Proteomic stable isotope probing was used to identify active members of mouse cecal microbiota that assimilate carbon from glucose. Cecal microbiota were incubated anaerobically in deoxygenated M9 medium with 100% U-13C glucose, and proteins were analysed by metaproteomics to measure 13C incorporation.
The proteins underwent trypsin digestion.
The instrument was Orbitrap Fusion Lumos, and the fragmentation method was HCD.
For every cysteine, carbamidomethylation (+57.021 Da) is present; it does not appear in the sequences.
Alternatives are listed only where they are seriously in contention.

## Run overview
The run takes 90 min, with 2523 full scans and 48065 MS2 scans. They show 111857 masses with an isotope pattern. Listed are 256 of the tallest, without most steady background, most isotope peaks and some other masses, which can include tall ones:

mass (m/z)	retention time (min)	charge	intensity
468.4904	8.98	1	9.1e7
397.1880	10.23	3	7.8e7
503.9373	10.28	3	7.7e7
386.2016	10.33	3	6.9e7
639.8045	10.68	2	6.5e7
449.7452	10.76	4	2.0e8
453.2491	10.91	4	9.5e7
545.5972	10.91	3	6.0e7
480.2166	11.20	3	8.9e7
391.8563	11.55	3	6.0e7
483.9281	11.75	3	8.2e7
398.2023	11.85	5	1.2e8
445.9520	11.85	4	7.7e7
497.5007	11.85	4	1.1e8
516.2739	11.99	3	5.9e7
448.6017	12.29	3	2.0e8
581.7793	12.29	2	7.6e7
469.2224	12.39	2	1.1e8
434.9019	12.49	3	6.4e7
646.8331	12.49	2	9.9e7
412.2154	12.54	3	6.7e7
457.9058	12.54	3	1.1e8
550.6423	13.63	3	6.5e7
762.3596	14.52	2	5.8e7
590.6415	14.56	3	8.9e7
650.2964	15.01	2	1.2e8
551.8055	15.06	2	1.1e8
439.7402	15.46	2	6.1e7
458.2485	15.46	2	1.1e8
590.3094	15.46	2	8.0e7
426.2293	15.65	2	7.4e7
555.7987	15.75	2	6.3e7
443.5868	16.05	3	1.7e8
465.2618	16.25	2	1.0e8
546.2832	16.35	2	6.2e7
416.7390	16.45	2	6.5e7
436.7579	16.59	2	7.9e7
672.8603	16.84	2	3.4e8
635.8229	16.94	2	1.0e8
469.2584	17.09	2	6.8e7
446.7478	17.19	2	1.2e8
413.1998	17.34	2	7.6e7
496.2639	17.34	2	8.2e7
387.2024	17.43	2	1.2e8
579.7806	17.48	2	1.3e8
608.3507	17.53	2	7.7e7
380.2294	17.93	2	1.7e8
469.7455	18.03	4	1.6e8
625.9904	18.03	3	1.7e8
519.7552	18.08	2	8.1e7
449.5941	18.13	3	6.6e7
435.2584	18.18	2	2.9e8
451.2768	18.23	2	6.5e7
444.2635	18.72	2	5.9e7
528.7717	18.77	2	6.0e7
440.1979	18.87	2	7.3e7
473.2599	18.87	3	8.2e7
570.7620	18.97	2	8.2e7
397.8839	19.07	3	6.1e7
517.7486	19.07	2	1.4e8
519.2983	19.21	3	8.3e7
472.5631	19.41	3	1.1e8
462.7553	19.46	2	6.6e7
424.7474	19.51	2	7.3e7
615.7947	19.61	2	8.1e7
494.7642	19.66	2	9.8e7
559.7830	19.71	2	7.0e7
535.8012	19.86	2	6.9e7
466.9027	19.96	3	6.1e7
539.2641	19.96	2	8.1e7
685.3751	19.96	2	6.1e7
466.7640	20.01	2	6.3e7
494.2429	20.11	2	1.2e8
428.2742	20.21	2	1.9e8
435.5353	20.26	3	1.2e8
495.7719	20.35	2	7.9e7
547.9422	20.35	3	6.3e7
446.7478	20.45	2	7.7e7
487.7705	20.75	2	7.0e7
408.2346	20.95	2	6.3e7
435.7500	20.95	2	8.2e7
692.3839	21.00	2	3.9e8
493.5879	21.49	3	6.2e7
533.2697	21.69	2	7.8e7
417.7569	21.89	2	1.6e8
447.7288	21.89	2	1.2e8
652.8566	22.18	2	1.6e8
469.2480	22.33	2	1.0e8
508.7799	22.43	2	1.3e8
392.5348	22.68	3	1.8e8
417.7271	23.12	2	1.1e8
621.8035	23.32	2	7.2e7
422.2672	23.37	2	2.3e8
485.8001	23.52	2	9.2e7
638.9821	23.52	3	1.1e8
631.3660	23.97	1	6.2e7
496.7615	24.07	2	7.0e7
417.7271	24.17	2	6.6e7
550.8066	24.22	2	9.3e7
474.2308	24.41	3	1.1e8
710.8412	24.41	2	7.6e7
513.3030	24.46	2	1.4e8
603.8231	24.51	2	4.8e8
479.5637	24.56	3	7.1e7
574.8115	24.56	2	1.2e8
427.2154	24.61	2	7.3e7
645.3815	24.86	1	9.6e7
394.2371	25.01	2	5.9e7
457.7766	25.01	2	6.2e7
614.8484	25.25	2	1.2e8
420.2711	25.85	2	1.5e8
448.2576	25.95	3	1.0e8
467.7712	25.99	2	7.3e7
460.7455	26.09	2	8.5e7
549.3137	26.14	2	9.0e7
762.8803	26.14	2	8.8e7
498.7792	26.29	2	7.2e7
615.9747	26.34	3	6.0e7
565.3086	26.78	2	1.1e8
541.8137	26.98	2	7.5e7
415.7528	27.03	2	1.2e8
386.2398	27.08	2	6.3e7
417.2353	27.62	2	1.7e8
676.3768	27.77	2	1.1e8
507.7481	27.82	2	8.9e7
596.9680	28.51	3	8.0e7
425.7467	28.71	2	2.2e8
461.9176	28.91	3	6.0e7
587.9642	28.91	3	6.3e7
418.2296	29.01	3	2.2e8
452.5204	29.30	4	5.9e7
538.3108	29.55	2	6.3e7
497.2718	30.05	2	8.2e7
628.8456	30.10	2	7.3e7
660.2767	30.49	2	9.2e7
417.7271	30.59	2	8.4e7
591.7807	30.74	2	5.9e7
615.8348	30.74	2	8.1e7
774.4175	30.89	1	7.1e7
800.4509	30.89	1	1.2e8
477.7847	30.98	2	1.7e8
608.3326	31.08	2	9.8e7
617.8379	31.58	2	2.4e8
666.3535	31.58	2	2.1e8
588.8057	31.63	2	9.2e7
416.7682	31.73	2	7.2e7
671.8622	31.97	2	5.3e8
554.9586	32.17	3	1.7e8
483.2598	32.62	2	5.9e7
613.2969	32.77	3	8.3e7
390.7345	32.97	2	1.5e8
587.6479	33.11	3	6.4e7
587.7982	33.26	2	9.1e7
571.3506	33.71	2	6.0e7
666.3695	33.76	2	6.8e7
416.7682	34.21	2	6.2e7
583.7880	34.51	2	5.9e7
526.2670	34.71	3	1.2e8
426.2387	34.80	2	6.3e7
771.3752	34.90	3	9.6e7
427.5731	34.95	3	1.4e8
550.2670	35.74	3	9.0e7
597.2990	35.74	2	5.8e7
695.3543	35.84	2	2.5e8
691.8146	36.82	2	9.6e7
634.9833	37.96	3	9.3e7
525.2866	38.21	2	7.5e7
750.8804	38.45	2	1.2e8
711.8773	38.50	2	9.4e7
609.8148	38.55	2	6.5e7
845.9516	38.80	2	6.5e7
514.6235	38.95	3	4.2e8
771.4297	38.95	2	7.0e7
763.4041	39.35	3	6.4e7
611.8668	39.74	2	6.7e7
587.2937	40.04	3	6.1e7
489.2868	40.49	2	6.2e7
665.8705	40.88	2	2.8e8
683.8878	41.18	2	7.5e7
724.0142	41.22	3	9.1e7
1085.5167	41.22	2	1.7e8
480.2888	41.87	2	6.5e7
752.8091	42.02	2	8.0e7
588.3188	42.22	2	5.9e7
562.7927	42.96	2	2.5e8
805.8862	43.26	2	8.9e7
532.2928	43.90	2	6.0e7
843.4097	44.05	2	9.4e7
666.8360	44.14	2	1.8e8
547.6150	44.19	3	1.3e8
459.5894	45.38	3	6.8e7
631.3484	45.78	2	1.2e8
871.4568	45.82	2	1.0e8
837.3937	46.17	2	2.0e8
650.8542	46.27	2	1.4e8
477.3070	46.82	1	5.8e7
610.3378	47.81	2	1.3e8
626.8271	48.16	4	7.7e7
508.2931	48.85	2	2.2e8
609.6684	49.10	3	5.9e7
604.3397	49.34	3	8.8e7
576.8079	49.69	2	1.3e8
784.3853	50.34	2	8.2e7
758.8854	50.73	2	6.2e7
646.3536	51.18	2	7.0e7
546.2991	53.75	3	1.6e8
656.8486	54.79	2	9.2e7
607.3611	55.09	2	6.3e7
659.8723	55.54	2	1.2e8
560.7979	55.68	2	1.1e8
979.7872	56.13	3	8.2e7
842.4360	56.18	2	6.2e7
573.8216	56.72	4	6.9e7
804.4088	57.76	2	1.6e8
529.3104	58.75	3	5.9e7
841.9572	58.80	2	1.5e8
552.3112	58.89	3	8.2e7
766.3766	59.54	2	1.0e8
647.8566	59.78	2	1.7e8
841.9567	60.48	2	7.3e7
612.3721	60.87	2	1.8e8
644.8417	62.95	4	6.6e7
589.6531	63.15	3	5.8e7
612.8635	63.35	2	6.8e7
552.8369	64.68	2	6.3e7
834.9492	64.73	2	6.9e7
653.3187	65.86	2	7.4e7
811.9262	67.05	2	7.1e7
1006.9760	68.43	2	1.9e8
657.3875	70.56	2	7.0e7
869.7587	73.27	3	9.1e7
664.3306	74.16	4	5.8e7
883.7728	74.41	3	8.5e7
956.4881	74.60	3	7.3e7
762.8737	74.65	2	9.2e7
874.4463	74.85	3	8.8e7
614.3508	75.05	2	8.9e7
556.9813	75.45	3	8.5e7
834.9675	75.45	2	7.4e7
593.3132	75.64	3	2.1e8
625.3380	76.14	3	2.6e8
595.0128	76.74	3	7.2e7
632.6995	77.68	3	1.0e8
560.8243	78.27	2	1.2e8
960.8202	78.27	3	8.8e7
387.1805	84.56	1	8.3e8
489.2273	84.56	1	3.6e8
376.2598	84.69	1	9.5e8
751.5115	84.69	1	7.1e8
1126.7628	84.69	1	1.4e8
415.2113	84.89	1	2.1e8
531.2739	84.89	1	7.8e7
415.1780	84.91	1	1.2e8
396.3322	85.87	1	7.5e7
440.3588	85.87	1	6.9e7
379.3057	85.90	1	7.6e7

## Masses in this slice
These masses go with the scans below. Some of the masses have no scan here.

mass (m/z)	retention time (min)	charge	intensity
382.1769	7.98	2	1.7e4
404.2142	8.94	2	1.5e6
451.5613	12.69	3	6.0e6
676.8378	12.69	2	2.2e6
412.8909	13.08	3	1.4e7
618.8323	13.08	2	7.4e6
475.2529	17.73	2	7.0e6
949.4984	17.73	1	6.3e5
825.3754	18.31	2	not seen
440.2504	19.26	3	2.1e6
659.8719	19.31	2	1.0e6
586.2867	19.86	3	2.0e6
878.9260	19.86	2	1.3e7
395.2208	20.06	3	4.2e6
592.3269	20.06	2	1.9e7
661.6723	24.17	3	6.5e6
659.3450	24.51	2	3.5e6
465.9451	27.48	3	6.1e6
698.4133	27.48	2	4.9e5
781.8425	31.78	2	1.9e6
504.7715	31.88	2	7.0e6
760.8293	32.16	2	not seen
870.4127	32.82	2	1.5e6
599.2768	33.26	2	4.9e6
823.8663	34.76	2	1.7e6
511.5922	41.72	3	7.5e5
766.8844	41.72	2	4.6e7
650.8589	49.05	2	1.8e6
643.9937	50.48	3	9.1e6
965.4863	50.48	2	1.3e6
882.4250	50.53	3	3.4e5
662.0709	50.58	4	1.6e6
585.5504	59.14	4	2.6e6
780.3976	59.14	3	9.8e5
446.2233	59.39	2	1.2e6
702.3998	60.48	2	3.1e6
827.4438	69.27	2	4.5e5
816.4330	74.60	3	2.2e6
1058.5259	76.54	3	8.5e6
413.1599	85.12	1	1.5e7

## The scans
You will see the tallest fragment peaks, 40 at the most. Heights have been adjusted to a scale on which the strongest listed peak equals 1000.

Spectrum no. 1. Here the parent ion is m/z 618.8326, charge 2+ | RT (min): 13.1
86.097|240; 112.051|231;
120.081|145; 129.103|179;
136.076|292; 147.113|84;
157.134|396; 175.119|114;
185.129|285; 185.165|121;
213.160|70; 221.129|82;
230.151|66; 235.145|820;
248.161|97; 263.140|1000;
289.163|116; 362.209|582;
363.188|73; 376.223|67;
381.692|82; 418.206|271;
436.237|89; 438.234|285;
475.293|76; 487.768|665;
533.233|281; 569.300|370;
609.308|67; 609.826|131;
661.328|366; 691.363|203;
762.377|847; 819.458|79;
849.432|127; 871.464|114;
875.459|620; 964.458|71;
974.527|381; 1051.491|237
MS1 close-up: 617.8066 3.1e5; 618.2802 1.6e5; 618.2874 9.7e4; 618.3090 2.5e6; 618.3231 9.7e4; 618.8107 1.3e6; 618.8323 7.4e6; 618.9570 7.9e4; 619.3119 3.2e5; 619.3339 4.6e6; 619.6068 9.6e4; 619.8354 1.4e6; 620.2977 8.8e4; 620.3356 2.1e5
Shortlist: {"VYVLTKDEGGR": "very strong"}
Fragment matches: y1 = 175.119, y3 = 289.163, y4 = 418.206, y5 = 533.233, y6 = 661.328, y7 = 762.377, y7 2+ = 381.692, y8 = 875.459, y8 2+ = 438.234, y9 = 974.527, y9 2+ = 487.768, y10 2+ = 569.300, b2 = 263.140, b3 = 362.209, b4 = 475.293, b7 = 819.458, a2 = 235.145, p-H2O 2+ = 609.826, internal VL-CO = 185.165, internal VL = 213.160, internal TK = 230.151, internal YVL = 376.223, immonium L/I = 86.097, immonium Y = 136.076

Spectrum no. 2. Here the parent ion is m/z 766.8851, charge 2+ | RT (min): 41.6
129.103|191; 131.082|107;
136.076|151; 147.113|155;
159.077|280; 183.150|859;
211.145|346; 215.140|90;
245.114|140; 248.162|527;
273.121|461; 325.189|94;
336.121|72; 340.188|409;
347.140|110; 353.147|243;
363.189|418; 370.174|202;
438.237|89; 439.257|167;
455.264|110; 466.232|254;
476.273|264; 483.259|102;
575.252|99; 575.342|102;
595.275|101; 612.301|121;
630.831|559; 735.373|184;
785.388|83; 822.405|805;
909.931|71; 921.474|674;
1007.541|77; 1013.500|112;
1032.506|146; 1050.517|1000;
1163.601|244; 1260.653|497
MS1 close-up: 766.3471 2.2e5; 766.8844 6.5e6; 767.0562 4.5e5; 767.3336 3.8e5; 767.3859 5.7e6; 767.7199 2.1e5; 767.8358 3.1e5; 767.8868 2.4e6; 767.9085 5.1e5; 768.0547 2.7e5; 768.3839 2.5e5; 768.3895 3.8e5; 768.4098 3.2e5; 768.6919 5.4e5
Shortlist: {"TGNPIEVSCVIDTK": "very strong"}
Fragment matches: y1 = 147.113, y2 = 248.162, y3 = 363.189, y4 = 476.273, y5 = 575.342, y6 = 735.373, y7 = 822.405, y8 = 921.474, y9 = 1050.517, y10 = 1163.601, y11 = 1260.653, y11 2+ = 630.831, b2 = 159.077, b3 = 273.121, b4 = 370.174, b5 = 483.259, b6 = 612.301, y1-H2O = 129.103, y9-H2O = 1032.506, b4-NH3 = 353.147, b5-NH3 = 466.232, b6-NH3 = 595.275, a2 = 131.082, a5 = 455.264, internal PI-CO = 183.150, internal PI = 211.145, internal NPI = 325.189, internal PIE = 340.188, internal VSC = 347.140, internal PIEV = 439.257

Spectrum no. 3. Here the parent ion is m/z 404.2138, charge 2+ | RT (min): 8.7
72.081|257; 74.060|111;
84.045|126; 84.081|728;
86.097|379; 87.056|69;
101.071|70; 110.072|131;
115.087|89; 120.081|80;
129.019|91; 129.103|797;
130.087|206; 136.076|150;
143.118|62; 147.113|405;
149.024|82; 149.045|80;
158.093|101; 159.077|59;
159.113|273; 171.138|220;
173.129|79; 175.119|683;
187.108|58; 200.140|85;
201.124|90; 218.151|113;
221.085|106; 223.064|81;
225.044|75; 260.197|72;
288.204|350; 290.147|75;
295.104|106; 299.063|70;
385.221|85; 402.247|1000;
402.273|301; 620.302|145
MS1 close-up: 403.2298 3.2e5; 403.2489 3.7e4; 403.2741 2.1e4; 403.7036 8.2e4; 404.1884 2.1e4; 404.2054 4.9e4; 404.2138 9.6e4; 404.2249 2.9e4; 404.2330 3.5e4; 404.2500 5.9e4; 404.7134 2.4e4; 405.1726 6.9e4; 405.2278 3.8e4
Shortlist: no reliable match

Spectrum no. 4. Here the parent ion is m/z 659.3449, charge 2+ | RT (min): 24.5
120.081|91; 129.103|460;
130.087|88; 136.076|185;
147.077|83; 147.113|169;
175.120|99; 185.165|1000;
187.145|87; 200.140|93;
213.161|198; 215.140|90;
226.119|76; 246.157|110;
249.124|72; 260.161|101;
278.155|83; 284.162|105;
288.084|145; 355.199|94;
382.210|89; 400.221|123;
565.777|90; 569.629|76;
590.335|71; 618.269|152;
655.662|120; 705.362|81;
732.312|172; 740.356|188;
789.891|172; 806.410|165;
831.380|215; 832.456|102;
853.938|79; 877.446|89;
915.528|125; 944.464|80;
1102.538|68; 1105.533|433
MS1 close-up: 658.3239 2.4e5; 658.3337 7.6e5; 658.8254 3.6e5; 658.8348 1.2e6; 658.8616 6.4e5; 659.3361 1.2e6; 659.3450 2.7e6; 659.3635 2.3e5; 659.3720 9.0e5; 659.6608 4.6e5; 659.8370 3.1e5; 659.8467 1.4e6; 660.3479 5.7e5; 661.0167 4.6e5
Shortlist: {"VIGGNATDQALMK": "very strong"}
Fragment matches: y1 = 147.113, y2 = 278.155, y5 = 590.335, y6 = 705.362, y7 = 806.410, y8 = 877.446, y11 = 1105.533, b2 = 213.161, y1-H2O = 129.103, y1-NH3 = 130.087, a2 = 185.165

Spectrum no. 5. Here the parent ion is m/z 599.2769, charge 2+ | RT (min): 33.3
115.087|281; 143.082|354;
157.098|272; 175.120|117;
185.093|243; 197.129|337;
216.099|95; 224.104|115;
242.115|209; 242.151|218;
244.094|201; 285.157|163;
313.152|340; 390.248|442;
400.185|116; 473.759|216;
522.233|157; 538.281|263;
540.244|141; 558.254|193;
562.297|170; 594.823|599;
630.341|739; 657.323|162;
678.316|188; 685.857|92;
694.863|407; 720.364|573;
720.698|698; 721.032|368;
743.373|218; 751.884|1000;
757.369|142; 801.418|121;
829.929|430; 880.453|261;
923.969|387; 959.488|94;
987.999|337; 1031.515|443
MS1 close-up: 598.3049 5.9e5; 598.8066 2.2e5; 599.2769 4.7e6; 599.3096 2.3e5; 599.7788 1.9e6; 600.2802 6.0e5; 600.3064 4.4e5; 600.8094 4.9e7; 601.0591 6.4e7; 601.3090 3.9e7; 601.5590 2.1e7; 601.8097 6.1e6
Shortlist: {"AGDYILMDDGK": "weak"}
Fragment matches: y6 = 678.316, b3 = 244.094, a3 = 216.099

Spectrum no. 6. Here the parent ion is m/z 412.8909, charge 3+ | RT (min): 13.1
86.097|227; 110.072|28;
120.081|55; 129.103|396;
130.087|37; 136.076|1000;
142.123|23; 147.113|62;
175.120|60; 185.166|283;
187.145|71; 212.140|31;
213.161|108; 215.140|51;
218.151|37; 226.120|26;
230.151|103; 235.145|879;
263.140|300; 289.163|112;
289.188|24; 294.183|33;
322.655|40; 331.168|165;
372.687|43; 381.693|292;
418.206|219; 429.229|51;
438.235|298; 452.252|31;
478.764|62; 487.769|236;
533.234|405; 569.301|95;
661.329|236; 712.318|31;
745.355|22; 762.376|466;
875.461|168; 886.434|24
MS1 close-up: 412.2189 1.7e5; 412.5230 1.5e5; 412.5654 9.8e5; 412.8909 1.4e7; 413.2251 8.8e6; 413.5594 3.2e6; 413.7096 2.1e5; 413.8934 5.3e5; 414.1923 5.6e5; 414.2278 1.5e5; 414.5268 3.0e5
Same neutral mass as scan 1, at another charge and at about the same time. The peaks in common include that scan's y5, y6, y7, y7 2+, y8, y8 2+, y9 2+ and y10 2+.
Shortlist: {"VYVLTKDEGGR": "very strong"}
Fragment matches: y1 = 175.120, y3 = 289.163, y4 = 418.206, y5 = 533.234, y6 = 661.329, y6 2+ = 331.168, y7 = 762.376, y7 2+ = 381.693, y8 = 875.461, y8 2+ = 438.235, y9 2+ = 487.769, y10 2+ = 569.301, b2 = 263.140, y6-NH3 2+ = 322.655, y7-NH3 = 745.355, y7-H2O 2+ = 372.687, y8-H2O 2+ = 429.229, y9-H2O 2+ = 478.764, a2 = 235.145, internal VL-CO = 185.166, internal LT-CO = 187.145, internal TK-H2O = 212.140, internal VL = 213.161, internal LT = 215.140, internal TK = 230.151, immonium L/I = 86.097, immonium Y = 136.076

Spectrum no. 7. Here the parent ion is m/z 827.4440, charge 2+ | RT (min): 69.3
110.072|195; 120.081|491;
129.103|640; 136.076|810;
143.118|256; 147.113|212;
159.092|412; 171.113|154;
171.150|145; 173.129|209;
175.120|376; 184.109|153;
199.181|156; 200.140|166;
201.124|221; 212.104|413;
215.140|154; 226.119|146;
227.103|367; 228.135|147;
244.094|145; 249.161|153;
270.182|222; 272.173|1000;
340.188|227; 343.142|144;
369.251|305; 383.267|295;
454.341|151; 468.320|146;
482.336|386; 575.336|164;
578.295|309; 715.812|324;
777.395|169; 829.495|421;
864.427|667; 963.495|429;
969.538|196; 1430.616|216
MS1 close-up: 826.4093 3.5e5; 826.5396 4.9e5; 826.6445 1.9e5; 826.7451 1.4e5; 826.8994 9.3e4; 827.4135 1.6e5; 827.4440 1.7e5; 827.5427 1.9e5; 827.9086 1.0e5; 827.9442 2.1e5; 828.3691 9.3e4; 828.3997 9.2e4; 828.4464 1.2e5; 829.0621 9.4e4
Shortlist: {"GLDSQAIIEGIGLDPR": "strong"}
Fragment matches: y1 = 175.120, y2 = 272.173, y9 = 969.538, b2 = 171.113, a2 = 143.118

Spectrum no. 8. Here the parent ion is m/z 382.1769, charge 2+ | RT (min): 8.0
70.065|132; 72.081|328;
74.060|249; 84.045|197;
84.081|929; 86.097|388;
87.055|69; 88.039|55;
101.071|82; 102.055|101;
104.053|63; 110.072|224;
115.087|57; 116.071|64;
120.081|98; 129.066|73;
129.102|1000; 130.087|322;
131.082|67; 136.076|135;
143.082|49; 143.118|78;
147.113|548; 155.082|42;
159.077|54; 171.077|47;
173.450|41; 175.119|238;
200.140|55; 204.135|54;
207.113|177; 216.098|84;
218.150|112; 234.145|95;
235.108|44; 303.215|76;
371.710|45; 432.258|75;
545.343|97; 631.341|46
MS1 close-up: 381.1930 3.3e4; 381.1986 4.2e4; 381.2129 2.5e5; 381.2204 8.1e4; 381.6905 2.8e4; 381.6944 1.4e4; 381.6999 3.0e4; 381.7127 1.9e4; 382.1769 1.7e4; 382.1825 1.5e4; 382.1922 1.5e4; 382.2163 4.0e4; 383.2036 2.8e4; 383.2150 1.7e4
Shortlist: none found

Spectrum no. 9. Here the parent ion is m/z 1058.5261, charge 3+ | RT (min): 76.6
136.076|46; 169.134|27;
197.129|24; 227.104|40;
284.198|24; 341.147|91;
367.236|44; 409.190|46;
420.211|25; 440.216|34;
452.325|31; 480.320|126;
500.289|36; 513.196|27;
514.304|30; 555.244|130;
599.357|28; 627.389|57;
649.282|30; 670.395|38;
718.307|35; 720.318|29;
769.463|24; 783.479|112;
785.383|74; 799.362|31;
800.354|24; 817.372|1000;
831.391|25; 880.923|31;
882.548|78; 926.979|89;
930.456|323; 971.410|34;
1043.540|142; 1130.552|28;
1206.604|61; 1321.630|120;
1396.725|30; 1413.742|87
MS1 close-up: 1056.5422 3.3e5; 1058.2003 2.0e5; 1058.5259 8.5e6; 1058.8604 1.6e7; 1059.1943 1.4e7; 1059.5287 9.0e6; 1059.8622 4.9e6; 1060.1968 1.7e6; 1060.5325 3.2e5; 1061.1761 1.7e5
Shortlist: {"LGIPVFGVVDTNSNPENVDYIIPANDDASK": "strong"}
Fragment matches: y4 = 420.211, y6 = 649.282, y7 = 720.318, y8 = 817.372, y8 2+ = 409.190, y9 = 930.456, y10 = 1043.540, y11 = 1206.604, y12 = 1321.630, y16 2+ = 880.923, b3 = 284.198, b5 = 480.320, b6 = 627.389, b8 = 783.479, b9 = 882.548, b14 = 1413.742, y8-H2O = 799.362, b14-NH3 = 1396.725, a5 = 452.325, internal PV-CO = 169.134, internal PV = 197.129, internal PE = 227.104, internal NPE = 341.147, internal GIPV = 367.236, internal PENV = 440.216, internal PVFGV = 500.289, internal PANDD = 513.196, internal PENVD = 555.244, internal PVFGVV = 599.357, internal PENVDY = 718.307, immonium Y = 136.076

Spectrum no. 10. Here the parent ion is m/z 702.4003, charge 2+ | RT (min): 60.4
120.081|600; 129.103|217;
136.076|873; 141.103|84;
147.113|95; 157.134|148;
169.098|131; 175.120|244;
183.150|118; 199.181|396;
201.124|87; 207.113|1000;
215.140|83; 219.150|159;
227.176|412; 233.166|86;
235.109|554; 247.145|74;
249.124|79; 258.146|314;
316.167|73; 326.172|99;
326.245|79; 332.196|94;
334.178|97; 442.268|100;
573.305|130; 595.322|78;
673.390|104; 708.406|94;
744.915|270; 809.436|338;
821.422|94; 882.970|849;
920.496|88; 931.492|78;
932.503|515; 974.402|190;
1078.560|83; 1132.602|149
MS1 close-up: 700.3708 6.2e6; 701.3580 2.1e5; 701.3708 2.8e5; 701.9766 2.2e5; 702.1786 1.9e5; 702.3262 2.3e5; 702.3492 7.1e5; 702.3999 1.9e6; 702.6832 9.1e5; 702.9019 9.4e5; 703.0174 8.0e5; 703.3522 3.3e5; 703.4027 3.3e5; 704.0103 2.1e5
Shortlist: not identified

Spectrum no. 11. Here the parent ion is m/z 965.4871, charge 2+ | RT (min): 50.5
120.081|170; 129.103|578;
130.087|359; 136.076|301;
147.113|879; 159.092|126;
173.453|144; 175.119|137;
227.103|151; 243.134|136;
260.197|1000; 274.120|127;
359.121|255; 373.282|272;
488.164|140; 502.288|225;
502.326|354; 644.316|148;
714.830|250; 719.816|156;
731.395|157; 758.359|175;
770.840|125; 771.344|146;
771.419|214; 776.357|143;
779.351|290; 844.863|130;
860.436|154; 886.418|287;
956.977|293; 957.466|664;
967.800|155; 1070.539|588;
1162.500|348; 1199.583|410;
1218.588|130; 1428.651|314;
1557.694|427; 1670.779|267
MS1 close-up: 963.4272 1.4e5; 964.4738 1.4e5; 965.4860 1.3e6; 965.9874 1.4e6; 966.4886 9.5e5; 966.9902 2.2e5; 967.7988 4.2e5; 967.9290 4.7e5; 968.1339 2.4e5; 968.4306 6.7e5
Shortlist: {"SWDRVNQALENDEIIK": "very strong"}
Fragment matches: y1 = 147.113, y2 = 260.197, y3 = 373.282, y4 = 502.326, y6 = 731.395, y7 = 860.436, y13 2+ = 771.419, b2 = 274.120, b5 = 644.316, b6 = 758.359, b7 = 886.418, b9 = 1070.539, b10 = 1199.583, b12 = 1428.651, b12 2+ = 714.830, b13 = 1557.694, b13 2+ = 779.351, b14 = 1670.779, y1-H2O = 129.103, y1-NH3 = 130.087, b13-NH3 2+ = 770.840, p-NH3 2+ = 956.977, internal LE = 243.134, internal END = 359.121, internal ENDE = 488.164, immonium W = 159.092, b13-NH3 2+ M+1 = 771.344

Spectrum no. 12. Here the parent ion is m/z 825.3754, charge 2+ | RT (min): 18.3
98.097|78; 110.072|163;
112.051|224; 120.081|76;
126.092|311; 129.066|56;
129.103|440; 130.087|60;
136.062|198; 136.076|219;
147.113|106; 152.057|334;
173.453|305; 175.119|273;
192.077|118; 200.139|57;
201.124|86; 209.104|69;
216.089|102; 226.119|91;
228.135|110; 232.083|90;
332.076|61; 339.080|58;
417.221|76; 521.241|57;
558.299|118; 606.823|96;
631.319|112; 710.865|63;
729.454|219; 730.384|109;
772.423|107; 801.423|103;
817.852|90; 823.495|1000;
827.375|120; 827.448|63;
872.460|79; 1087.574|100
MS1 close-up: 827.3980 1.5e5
Shortlist: {"QGMDPDMAAVDVQNR as its M+3 isotope": "strong"}
Fragment matches: y1 = 175.119, y3 = 417.221, y5 = 631.319, y6 = 730.384, y7 = 801.423, y8 = 872.460

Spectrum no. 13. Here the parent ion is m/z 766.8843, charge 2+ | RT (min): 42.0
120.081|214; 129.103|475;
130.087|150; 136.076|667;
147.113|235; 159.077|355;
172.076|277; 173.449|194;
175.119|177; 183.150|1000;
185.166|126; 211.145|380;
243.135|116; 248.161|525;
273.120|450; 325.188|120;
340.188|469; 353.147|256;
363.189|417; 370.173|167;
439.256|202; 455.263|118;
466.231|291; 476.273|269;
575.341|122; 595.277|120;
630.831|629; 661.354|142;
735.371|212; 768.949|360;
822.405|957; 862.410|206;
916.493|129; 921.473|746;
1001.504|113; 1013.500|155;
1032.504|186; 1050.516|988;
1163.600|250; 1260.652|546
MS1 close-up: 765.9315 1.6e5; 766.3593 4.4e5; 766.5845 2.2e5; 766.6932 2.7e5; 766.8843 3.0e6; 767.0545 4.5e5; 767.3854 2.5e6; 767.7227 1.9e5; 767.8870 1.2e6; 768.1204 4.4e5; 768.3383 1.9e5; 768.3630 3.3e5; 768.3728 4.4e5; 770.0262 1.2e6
The same precursor as scan 2 and at about the same time. Shared peaks include that scan's y5, y6, y7, y8, y9, y10, y11 and y11 2+.
Shortlist: {"TGNPIEVSCVIDTK": "very strong"}
Fragment matches: y1 = 147.113, y2 = 248.161, y3 = 363.189, y4 = 476.273, y5 = 575.341, y6 = 735.371, y7 = 822.405, y8 = 921.473, y9 = 1050.516, y10 = 1163.600, y11 = 1260.652, y11 2+ = 630.831, b2 = 159.077, b3 = 273.120, b4 = 370.173, y1-H2O = 129.103, y1-NH3 = 130.087, y9-H2O = 1032.504, b4-NH3 = 353.147, b5-NH3 = 466.231, b6-NH3 = 595.277, internal PI-CO = 183.150, internal PI = 211.145, internal IE = 243.135, internal NPI = 325.188, internal PIE = 340.188, internal PIEV = 439.256

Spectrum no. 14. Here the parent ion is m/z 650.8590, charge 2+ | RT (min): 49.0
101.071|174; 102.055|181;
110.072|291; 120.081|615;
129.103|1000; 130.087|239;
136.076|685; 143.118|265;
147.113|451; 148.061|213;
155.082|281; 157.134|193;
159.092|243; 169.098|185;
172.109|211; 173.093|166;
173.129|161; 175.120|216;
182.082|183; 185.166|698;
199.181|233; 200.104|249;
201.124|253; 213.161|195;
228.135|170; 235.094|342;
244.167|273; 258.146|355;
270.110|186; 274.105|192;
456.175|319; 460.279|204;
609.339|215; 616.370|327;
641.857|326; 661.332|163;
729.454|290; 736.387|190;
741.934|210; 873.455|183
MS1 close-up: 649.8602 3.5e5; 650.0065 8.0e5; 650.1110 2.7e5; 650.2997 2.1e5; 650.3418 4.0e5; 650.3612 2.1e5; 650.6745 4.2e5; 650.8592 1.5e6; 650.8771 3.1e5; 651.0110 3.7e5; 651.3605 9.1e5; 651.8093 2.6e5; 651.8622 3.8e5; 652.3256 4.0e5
Shortlist: {"QASADVLGVLAEK": "strong"}
Fragment matches: y1 = 147.113, y4 = 460.279, y6 = 616.370, y7 = 729.454, b2 = 200.104, y1-H2O = 129.103, y1-NH3 = 130.087, y2-H2O = 258.146, b3-NH3 = 270.110, b5-NH3 = 456.175, a1 = 101.071, a2 = 172.109, p-H2O 2+ = 641.857, internal SAD = 274.105, immonium E = 102.055

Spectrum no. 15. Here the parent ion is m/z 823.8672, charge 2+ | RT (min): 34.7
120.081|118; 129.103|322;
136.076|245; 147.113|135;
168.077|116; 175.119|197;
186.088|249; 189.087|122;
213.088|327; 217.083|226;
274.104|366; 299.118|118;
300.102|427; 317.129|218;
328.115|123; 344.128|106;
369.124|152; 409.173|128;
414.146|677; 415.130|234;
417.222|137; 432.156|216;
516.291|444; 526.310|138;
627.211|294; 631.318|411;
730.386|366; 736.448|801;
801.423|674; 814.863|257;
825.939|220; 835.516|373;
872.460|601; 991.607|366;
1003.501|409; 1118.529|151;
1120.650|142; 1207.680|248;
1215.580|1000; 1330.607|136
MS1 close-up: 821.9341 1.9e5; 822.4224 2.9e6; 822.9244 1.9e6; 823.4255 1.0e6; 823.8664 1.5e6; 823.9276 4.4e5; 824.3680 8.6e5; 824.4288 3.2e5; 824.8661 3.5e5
Shortlist: {"QGMDPDMAAVDVQNR": "very strong"}
Fragment matches: y1 = 175.119, y3 = 417.222, y4 = 516.291, y5 = 631.318, y6 = 730.386, y7 = 801.423, y8 = 872.460, y9 = 1003.501, y10 = 1118.529, y11 = 1215.580, y12 = 1330.607, b2 = 186.088, b3 = 317.129, b4 = 432.156, b2-H2O = 168.077, b3-H2O = 299.118, b3-NH3 = 300.102, b4-H2O = 414.146, b4-NH3 = 415.130, b6-NH3 = 627.211, p-H2O 2+ = 814.863, internal DP = 213.088, internal DPD = 328.115, internal MDP = 344.128
Further peaks fit a co-eluting peptide: SEGYSEGVVPLHTLR, charge 2, m/z 822.42; its peaks: b2 = 217.083, b3 = 274.104, y4 = 526.310, y6 = 736.448, y7 = 835.516, y9 = 991.607, y10 = 1120.650, y11 = 1207.680

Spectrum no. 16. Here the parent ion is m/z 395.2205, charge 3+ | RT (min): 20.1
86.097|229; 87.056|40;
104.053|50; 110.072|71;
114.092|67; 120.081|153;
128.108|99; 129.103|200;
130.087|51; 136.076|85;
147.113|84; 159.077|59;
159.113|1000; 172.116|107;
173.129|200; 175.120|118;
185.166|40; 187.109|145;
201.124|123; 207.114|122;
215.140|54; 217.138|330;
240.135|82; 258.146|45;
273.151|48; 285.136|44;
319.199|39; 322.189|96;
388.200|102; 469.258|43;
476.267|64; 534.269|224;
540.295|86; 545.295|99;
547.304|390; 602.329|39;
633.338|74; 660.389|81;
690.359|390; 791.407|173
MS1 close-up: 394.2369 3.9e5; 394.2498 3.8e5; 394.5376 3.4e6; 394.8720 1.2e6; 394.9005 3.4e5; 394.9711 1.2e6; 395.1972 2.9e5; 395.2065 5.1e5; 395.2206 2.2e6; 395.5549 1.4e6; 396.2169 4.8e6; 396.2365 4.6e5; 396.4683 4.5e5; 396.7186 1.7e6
Shortlist: {"HFLAAVPETAK": "very strong"}
Fragment matches: y1 = 147.113, y3 = 319.199, y5 = 545.295, y5 2+ = 273.151, b2 = 285.136, b4 = 469.258, b5 = 540.295, y1-H2O = 129.103, y1-NH3 = 130.087, y2-NH3 = 201.124, immonium L/I = 86.097, immonium H = 110.072, immonium F = 120.081

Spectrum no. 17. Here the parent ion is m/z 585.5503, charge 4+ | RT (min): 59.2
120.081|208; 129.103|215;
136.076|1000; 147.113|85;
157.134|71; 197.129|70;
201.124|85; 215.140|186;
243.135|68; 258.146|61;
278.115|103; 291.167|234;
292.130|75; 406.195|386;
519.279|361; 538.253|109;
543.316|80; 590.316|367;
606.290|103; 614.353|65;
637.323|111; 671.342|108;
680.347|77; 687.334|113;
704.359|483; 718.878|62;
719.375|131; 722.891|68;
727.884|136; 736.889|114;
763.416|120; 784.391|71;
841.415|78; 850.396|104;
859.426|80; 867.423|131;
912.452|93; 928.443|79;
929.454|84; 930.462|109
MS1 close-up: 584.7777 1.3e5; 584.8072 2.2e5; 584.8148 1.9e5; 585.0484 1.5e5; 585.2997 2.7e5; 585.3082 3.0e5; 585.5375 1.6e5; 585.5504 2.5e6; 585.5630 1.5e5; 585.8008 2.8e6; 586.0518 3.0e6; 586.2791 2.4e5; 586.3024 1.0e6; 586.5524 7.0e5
Shortlist: {"EIEKMDIAKAETLYNAIDGSK": "very strong"}
Fragment matches: y1 = 147.113, y3 = 291.167, y4 = 406.195, y5 = 519.279, y6 = 590.316, y7 = 704.359, y8 = 867.423, b2 = 243.135, b7 = 859.426, b8 = 930.462, b12 2+ = 680.347, b13 2+ = 736.889, y1-H2O = 129.103, y7-NH3 = 687.334, y8-NH3 = 850.396, b7-H2O = 841.415, b8-H2O = 912.452, b12-H2O 2+ = 671.342, b13-H2O 2+ = 727.884, a2 = 215.140, internal EK = 258.146, internal YN = 278.115, immonium Y = 136.076

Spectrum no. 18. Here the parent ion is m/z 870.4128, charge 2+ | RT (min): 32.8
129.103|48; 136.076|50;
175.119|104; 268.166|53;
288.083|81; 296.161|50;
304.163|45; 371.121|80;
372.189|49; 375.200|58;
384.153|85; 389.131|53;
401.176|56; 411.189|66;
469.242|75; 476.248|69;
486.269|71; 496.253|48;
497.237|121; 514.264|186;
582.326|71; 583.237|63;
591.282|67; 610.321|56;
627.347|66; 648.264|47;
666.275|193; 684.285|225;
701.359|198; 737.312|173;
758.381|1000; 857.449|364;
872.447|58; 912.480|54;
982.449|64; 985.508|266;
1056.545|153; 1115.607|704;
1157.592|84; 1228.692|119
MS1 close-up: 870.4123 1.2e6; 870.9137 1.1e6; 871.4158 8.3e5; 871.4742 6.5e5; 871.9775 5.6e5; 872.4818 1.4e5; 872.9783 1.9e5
Shortlist: {"[Gln->pyro-Glu]-QAIDGDTAQVGPQTAER": "very strong"}
Fragment matches: y1 = 175.119, y2 = 304.163, y3 = 375.200, y4 = 476.248, y6 = 701.359, y7 = 758.381, y8 = 857.449, y9 = 985.508, y10 = 1056.545, y11 = 1157.592, b3 = 296.161, b4 = 411.189, b6 = 583.237, b7 = 684.285, b10 = 982.449, b7-H2O = 666.275, b8-H2O = 737.312, a3 = 268.166, internal DGD = 288.083, internal DGDT = 389.131

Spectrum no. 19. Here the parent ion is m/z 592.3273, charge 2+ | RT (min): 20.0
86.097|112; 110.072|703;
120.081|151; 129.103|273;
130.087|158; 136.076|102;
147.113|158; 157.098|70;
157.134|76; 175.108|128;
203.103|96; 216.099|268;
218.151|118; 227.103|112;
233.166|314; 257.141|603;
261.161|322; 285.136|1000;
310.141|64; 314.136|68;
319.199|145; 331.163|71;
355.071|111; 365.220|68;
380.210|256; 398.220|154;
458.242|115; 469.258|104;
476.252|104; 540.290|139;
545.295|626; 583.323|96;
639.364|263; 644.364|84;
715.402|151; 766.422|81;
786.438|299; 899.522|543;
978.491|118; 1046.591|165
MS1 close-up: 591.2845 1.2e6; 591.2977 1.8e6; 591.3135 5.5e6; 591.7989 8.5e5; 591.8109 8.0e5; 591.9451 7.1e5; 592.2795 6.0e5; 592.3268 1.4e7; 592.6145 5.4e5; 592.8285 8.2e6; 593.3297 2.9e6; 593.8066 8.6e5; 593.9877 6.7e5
Same neutral mass as scan 16, at another charge and at about the same time. The peaks in common include that scan's b2, b4, b5, y1, y3 and y5.
Shortlist: {"HFLAAVPETAK": "very strong"}
Fragment matches: y1 = 147.113, y2 = 218.151, y3 = 319.199, y5 = 545.295, y6 = 644.364, y7 = 715.402, y8 = 786.438, y9 = 899.522, y10 = 1046.591, b2 = 285.136, b3 = 398.220, b4 = 469.258, b5 = 540.290, b6 = 639.364, y1-H2O = 129.103, y1-NH3 = 130.087, b3-H2O = 380.210, a2 = 257.141, p-H2O 2+ = 583.323, internal PE = 227.103, internal FL-CO = 233.166, internal FL = 261.161, immonium L/I = 86.097, immonium H = 110.072, immonium F = 120.081

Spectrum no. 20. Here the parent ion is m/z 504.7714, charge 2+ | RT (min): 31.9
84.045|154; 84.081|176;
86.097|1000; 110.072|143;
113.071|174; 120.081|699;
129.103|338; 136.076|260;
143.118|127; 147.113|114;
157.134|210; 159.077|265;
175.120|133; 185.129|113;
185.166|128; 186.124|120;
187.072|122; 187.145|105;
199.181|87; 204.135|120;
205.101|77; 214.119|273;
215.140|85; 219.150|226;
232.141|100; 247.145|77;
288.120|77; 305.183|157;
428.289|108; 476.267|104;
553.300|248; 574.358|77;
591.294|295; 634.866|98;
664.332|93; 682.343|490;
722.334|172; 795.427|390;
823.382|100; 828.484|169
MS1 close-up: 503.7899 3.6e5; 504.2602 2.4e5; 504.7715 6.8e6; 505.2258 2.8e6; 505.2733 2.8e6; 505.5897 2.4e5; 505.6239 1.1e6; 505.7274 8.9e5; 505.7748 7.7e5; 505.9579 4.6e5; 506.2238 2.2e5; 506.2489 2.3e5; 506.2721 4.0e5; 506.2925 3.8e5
Shortlist: {"GGVIETFTGK": "very strong"}
Fragment matches: y1 = 147.113, y2 = 204.135, y3 = 305.183, y5 = 553.300, y6 = 682.343, y7 = 795.427, y9 2+ = 476.267, b3 = 214.119, y1-H2O = 129.103, y6-H2O = 664.332, a3 = 186.124, internal TG = 159.077, immonium E-H2O = 84.045, immonium K-NH3 = 84.081, immonium L/I = 86.097, immonium F = 120.081

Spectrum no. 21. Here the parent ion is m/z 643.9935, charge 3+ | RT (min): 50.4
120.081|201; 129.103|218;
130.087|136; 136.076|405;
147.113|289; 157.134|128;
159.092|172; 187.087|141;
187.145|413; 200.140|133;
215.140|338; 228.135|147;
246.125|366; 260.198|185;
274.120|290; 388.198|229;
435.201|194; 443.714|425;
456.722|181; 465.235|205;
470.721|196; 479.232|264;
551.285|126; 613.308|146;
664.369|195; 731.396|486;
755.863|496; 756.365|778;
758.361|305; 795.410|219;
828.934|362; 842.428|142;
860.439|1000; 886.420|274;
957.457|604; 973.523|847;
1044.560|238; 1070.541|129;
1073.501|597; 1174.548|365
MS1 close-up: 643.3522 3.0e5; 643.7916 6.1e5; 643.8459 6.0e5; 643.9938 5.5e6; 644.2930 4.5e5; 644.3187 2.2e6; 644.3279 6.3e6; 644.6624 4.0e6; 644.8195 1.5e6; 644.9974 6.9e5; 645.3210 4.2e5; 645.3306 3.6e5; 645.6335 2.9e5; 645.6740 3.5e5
The same neutral mass as scan 11, in a different charge state and at about the same time. Recurring here: that scan's b2, b6, b7, b9, y1, y2, y6 and y7.
Shortlist: {"SWDRVNQALENDEIIK": "very strong"}
Fragment matches: y1 = 147.113, y2 = 260.198, y3 2+ = 187.145, y6 = 731.396, y7 = 860.439, y8 = 973.523, y9 = 1044.560, y14 2+ = 828.934, b2 = 274.120, b6 = 758.361, b7 = 886.420, b7 2+ = 443.714, b8 = 957.457, b8 2+ = 479.232, b9 = 1070.541, y1-H2O = 129.103, y1-NH3 = 130.087, y7-H2O = 842.428, b7-NH3 2+ = 435.201, b8-NH3 2+ = 470.721, a2 = 246.125, immonium W = 159.092

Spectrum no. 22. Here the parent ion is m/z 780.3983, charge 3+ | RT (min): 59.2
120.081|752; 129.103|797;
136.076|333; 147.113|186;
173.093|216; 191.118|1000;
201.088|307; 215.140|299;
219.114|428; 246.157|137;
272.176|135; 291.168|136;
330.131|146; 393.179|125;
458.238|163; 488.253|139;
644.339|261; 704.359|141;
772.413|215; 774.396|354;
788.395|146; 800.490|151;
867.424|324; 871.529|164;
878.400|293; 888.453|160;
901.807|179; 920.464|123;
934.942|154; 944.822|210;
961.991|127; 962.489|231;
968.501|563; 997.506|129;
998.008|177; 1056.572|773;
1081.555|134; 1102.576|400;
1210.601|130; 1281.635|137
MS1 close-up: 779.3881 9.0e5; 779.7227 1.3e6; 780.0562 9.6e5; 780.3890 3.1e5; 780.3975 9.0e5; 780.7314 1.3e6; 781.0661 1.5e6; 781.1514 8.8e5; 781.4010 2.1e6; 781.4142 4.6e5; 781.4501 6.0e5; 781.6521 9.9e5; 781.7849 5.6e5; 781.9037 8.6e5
The same neutral mass as scan 17, at another charge and at about the same time. The peaks in common include scan 17's y1, y3, y7 and y8.
Shortlist: {"EIEKMDIAKAETLYNAIDGSK": "strong"}
Fragment matches: y1 = 147.113, y3 = 291.168, y7 = 704.359, y8 = 867.424, y10 = 1081.555, y11 = 1210.601, y12 = 1281.635, y17 2+ = 920.464, y1-H2O = 129.103, y9-H2O = 962.489, a2 = 215.140, p-H2O 3+ = 774.396, internal KMDI = 488.253, immonium Y = 136.076

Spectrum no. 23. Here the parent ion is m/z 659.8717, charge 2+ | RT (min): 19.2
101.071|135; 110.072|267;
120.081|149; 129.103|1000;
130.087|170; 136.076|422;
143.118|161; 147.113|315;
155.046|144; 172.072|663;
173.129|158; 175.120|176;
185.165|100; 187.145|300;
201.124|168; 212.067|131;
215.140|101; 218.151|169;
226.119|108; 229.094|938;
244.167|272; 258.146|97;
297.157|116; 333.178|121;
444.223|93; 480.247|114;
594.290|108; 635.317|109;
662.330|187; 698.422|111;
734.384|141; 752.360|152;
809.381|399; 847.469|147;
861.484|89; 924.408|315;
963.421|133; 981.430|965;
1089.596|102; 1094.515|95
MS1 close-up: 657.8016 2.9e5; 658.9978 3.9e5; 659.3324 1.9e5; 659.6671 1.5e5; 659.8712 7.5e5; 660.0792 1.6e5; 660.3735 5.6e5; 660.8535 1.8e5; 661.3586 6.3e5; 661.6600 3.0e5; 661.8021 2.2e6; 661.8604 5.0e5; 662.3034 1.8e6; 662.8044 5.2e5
Shortlist: {"KTEILVNYNPK": "very strong"}
Fragment matches: y1 = 147.113, y2 = 244.167, y5 = 635.317, y6 = 734.384, y7 = 847.469, y9 = 1089.596, y1-H2O = 129.103, y1-NH3 = 130.087, immonium Y = 136.076

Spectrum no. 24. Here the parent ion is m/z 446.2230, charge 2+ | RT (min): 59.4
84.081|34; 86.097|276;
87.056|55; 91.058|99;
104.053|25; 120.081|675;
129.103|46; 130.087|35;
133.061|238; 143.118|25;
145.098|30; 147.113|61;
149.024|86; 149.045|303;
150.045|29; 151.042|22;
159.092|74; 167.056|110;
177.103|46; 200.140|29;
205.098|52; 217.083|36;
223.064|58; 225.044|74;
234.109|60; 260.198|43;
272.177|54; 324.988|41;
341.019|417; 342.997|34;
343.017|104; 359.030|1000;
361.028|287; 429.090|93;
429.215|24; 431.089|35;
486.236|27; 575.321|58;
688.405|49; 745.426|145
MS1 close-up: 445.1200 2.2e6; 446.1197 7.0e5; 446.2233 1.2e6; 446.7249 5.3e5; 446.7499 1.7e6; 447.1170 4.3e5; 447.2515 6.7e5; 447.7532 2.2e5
Shortlist: {"WLGGMLTN": "very weak"}
Fragment matches: y1 = 133.061, y2 = 234.109, y2-NH3 = 217.083, a2 = 272.177, immonium L/I = 86.097, immonium N = 87.056, immonium M = 104.053, immonium W = 159.092

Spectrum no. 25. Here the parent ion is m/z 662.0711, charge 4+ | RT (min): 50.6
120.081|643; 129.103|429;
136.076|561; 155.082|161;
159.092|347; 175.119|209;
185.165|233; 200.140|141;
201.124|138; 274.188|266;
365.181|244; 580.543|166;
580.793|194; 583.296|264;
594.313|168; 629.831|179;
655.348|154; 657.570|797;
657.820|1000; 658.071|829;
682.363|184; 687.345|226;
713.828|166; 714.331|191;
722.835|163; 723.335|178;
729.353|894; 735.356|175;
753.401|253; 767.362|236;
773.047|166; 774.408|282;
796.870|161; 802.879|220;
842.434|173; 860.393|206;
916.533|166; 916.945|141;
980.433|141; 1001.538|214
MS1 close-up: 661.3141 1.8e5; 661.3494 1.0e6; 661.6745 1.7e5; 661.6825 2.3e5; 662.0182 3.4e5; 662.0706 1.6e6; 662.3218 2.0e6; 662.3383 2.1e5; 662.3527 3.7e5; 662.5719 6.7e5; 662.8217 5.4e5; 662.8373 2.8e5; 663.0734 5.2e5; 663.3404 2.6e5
Shortlist: {"QAELQDKLDACDAWNIDNKLER": "very strong"}
Fragment matches: y1 = 175.119, y6 = 774.408, y8 = 1001.538, y9 2+ = 594.313, y10 2+ = 629.831, y11 2+ = 687.345, y12 2+ = 767.362, y13 2+ = 802.879, y14 2+ = 860.393, y18 3+ = 735.356, y19 3+ = 773.047, p-H2O 4+ = 657.570, p-NH3 4+ = 657.820, immonium W = 159.092, p-NH3 4+ M+1 = 658.071

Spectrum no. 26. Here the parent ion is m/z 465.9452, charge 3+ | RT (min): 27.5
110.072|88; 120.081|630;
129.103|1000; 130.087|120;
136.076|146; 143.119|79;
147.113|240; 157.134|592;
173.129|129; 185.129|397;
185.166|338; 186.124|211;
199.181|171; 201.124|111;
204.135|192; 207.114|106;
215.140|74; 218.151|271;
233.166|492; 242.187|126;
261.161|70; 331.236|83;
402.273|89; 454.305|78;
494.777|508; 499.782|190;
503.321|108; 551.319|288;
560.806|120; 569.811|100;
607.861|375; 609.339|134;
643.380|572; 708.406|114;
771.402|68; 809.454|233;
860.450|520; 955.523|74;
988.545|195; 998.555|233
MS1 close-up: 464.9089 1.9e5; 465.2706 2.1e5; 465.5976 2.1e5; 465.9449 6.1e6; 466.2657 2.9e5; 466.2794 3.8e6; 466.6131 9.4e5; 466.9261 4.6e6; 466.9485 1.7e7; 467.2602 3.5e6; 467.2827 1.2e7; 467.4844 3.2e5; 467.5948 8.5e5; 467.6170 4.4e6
Shortlist: {"VIGKPEIQVIDGK": "strong"}
Fragment matches: y1 = 147.113, y2 = 204.135, y9 = 998.555, y9 2+ = 499.782, y1-H2O = 129.103, y1-NH3 = 130.087, y2-H2O = 186.124, a2 = 185.166, a3 = 242.187

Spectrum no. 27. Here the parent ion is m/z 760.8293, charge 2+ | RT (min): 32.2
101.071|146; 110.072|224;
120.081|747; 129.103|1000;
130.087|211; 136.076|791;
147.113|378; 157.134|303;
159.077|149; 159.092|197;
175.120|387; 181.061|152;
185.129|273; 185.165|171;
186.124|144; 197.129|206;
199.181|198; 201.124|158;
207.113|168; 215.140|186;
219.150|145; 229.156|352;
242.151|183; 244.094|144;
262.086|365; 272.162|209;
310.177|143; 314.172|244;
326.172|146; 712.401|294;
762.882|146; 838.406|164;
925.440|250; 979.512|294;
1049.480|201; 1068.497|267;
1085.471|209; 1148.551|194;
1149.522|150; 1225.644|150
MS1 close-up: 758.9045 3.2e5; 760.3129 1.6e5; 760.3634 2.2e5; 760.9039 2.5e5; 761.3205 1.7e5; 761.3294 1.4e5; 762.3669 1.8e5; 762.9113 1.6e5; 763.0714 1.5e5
Shortlist: not identified

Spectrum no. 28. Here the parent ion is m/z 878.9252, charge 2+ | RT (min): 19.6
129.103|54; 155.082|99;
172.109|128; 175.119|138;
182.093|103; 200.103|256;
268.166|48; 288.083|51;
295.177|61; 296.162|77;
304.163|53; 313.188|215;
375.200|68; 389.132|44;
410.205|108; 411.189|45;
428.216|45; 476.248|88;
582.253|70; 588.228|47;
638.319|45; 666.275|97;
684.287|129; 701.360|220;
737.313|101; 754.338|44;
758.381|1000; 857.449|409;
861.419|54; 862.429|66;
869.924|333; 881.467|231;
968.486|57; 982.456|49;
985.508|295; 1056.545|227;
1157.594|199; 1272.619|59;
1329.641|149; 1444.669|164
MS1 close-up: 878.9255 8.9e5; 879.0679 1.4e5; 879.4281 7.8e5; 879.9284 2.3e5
Against scan 18, this peptide measures about 17.02 Da heavier. The peaks in common include that scan's y3, y4, y6, y7, y8, y9, y10 and y11. Shifted by that mass: scan 18's b3 to 313.188, b4 to 428.216.
Shortlist: {"QAIDGDTAQVGPQTAER": "very strong"}
Fragment matches: y1 = 175.119, y2 = 304.163, y3 = 375.200, y4 = 476.248, y6 = 701.360, y7 = 758.381, y8 = 857.449, y9 = 985.508, y10 = 1056.545, y11 = 1157.594, y12 = 1272.619, y13 = 1329.641, y14 = 1444.669, b2 = 200.103, b3 = 313.188, b4 = 428.216, y9-NH3 = 968.486, b2-H2O = 182.093, b3-H2O = 295.177, b3-NH3 = 296.162, b4-H2O = 410.205, b4-NH3 = 411.189, b6-H2O = 582.253, b7-NH3 = 684.287, b8-H2O = 754.338, b10-NH3 = 982.456, a2 = 172.109, p-H2O 2+ = 869.924, internal GP = 155.082, internal DGD = 288.083, internal DGDT = 389.132

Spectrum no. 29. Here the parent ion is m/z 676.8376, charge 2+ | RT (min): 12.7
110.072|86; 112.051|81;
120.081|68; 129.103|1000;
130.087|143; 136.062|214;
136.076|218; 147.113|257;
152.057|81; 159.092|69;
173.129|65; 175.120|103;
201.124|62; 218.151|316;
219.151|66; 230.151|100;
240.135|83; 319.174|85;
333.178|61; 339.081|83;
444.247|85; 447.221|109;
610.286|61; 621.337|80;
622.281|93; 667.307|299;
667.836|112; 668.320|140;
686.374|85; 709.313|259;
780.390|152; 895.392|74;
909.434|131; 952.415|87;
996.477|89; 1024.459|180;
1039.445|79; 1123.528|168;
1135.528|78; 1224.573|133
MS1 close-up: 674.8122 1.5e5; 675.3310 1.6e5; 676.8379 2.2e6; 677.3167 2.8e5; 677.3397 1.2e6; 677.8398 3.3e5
Shortlist: {"KTVN[Deamidated]EIGYNDAK": "very strong"}
Fragment matches: y1 = 147.113, y2 = 218.151, y3 = 333.178, y4 = 447.221, y5 = 610.286, y6 = 667.307, y7 = 780.390, y8 = 909.434, y9 = 1024.459, y10 = 1123.528, y11 = 1224.573, b2 = 230.151, b4 = 444.247, b6 = 686.374, b10 = 1135.528, y1-H2O = 129.103, y1-NH3 = 130.087, y2-NH3 = 201.124, p-H2O 2+ = 667.836, immonium Y = 136.076

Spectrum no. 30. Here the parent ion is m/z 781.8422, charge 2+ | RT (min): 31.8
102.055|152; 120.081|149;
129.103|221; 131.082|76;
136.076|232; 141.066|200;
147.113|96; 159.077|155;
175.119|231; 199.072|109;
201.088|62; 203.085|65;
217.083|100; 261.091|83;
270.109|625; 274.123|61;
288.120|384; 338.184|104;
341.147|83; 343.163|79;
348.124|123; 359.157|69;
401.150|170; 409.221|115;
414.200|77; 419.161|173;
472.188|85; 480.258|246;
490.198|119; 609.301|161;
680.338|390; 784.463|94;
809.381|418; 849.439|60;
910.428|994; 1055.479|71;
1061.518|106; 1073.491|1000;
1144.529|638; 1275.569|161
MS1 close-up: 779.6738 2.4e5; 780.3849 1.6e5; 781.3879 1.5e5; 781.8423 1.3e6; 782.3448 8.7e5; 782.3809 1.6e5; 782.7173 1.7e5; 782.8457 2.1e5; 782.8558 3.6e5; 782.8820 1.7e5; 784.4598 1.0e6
Shortlist: {"ASEMAYTEAEAAYR": "very strong"}
Fragment matches: y1 = 175.119, y2 = 338.184, y3 = 409.221, y4 = 480.258, y5 = 609.301, y6 = 680.338, y7 = 809.381, y8 = 910.428, y9 = 1073.491, y10 = 1144.529, y11 = 1275.569, b2 = 159.077, b3 = 288.120, b4 = 419.161, b5 = 490.198, y9-H2O = 1055.479, b2-H2O = 141.066, b3-H2O = 270.109, b4-H2O = 401.150, b5-H2O = 472.188, a2 = 131.082, internal SE-H2O = 199.072, internal EA = 201.088, internal MA = 203.085, internal SE = 217.083, internal EM = 261.091, internal AEAA = 343.163, internal SEM = 348.124, immonium E = 102.055, immonium Y = 136.076

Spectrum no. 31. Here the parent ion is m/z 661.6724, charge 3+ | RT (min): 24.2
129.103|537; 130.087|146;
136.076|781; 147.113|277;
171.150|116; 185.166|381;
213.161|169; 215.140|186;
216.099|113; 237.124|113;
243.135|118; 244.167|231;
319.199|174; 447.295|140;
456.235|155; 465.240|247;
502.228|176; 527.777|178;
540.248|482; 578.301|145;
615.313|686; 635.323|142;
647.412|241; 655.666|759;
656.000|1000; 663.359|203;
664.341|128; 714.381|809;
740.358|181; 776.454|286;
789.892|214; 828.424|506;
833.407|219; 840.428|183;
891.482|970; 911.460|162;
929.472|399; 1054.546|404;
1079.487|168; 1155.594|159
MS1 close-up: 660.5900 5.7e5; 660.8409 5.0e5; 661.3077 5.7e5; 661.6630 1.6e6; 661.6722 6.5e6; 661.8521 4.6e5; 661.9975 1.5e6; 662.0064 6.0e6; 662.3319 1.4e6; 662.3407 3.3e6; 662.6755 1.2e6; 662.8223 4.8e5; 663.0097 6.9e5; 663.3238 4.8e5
Shortlist: {"SREELVNTYDESLKTAK": "very strong"}
Fragment matches: y1 = 147.113, y3 = 319.199, y4 = 447.295, y6 = 647.412, y7 = 776.454, y8 = 891.482, y9 = 1054.546, y9 2+ = 527.777, y10 = 1155.594, y10 2+ = 578.301, y11 2+ = 635.323, b4 = 502.228, b5 = 615.313, b6 = 714.381, b7 = 828.424, b8 = 929.472, b8 2+ = 465.240, y1-H2O = 129.103, y1-NH3 = 130.087, b8-H2O = 911.460, b8-H2O 2+ = 456.235, p-H2O 3+ = 655.666, p-NH3 3+ = 656.000, internal LV-CO = 185.166, internal LV = 213.161, internal EL-CO = 215.140, internal NT = 216.099, internal EL = 243.135, immonium Y = 136.076

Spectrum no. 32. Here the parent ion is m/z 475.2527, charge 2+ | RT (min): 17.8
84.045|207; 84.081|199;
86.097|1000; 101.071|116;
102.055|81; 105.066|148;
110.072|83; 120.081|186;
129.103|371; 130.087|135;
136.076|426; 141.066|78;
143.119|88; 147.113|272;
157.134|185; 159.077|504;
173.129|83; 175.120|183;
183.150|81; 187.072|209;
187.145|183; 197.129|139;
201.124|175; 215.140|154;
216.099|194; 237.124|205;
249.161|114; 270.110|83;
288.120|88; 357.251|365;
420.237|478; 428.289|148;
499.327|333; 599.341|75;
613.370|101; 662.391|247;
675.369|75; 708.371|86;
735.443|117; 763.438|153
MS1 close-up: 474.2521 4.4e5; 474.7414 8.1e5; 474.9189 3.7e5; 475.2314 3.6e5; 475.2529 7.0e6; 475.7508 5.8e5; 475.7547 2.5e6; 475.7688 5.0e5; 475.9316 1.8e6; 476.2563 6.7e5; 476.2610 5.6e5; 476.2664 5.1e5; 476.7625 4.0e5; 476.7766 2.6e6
Shortlist: {"DATYAAPLK": "very strong"}
Fragment matches: y1 = 147.113, y3 = 357.251, y4 = 428.289, y5 = 499.327, y6 = 662.391, y7 = 763.438, b2 = 187.072, b3 = 288.120, y1-H2O = 129.103, y1-NH3 = 130.087, b3-H2O = 270.110, a2 = 159.077, immonium K-NH3 = 84.081, immonium L/I = 86.097, immonium Y = 136.076

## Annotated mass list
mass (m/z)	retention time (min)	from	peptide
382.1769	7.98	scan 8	no label
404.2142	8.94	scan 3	no label
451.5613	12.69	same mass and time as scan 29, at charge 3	KTVN[Deamidated]EIGYNDAK
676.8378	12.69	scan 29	KTVN[Deamidated]EIGYNDAK
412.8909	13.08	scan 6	VYVLTKDEGGR
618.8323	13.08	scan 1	VYVLTKDEGGR
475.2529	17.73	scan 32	DATYAAPLK
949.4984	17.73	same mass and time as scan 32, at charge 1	DATYAAPLK
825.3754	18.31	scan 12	QGMDPDMAAVDVQNR as its M+3 isotope
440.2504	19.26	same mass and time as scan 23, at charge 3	KTEILVNYNPK
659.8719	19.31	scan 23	KTEILVNYNPK
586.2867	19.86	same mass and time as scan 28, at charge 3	QAIDGDTAQVGPQTAER
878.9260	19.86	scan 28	QAIDGDTAQVGPQTAER
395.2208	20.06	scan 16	HFLAAVPETAK
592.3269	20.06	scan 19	HFLAAVPETAK
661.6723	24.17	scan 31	SREELVNTYDESLKTAK
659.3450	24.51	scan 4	VIGGNATDQALMK
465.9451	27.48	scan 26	VIGKPEIQVIDGK
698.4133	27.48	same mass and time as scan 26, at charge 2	VIGKPEIQVIDGK
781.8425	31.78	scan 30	ASEMAYTEAEAAYR
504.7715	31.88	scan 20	GGVIETFTGK
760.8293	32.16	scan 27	no label
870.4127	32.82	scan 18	[Gln->pyro-Glu]-QAIDGDTAQVGPQTAER
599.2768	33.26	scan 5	AGDYILMDDGK (uncertain)
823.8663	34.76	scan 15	QGMDPDMAAVDVQNR
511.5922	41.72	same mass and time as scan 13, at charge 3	TGNPIEVSCVIDTK
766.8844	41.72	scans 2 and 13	TGNPIEVSCVIDTK
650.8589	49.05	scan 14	QASADVLGVLAEK
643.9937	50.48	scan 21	SWDRVNQALENDEIIK
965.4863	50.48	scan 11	SWDRVNQALENDEIIK
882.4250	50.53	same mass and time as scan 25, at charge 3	QAELQDKLDACDAWNIDNKLER
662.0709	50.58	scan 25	QAELQDKLDACDAWNIDNKLER
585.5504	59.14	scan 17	EIEKMDIAKAETLYNAIDGSK
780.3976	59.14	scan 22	EIEKMDIAKAETLYNAIDGSK
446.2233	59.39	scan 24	WLGGMLTN (only a guess)
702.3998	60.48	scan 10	no label
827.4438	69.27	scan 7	GLDSQAIIEGIGLDPR
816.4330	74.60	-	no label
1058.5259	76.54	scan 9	LGIPVFGVVDTNSNPENVDYIIPANDDASK
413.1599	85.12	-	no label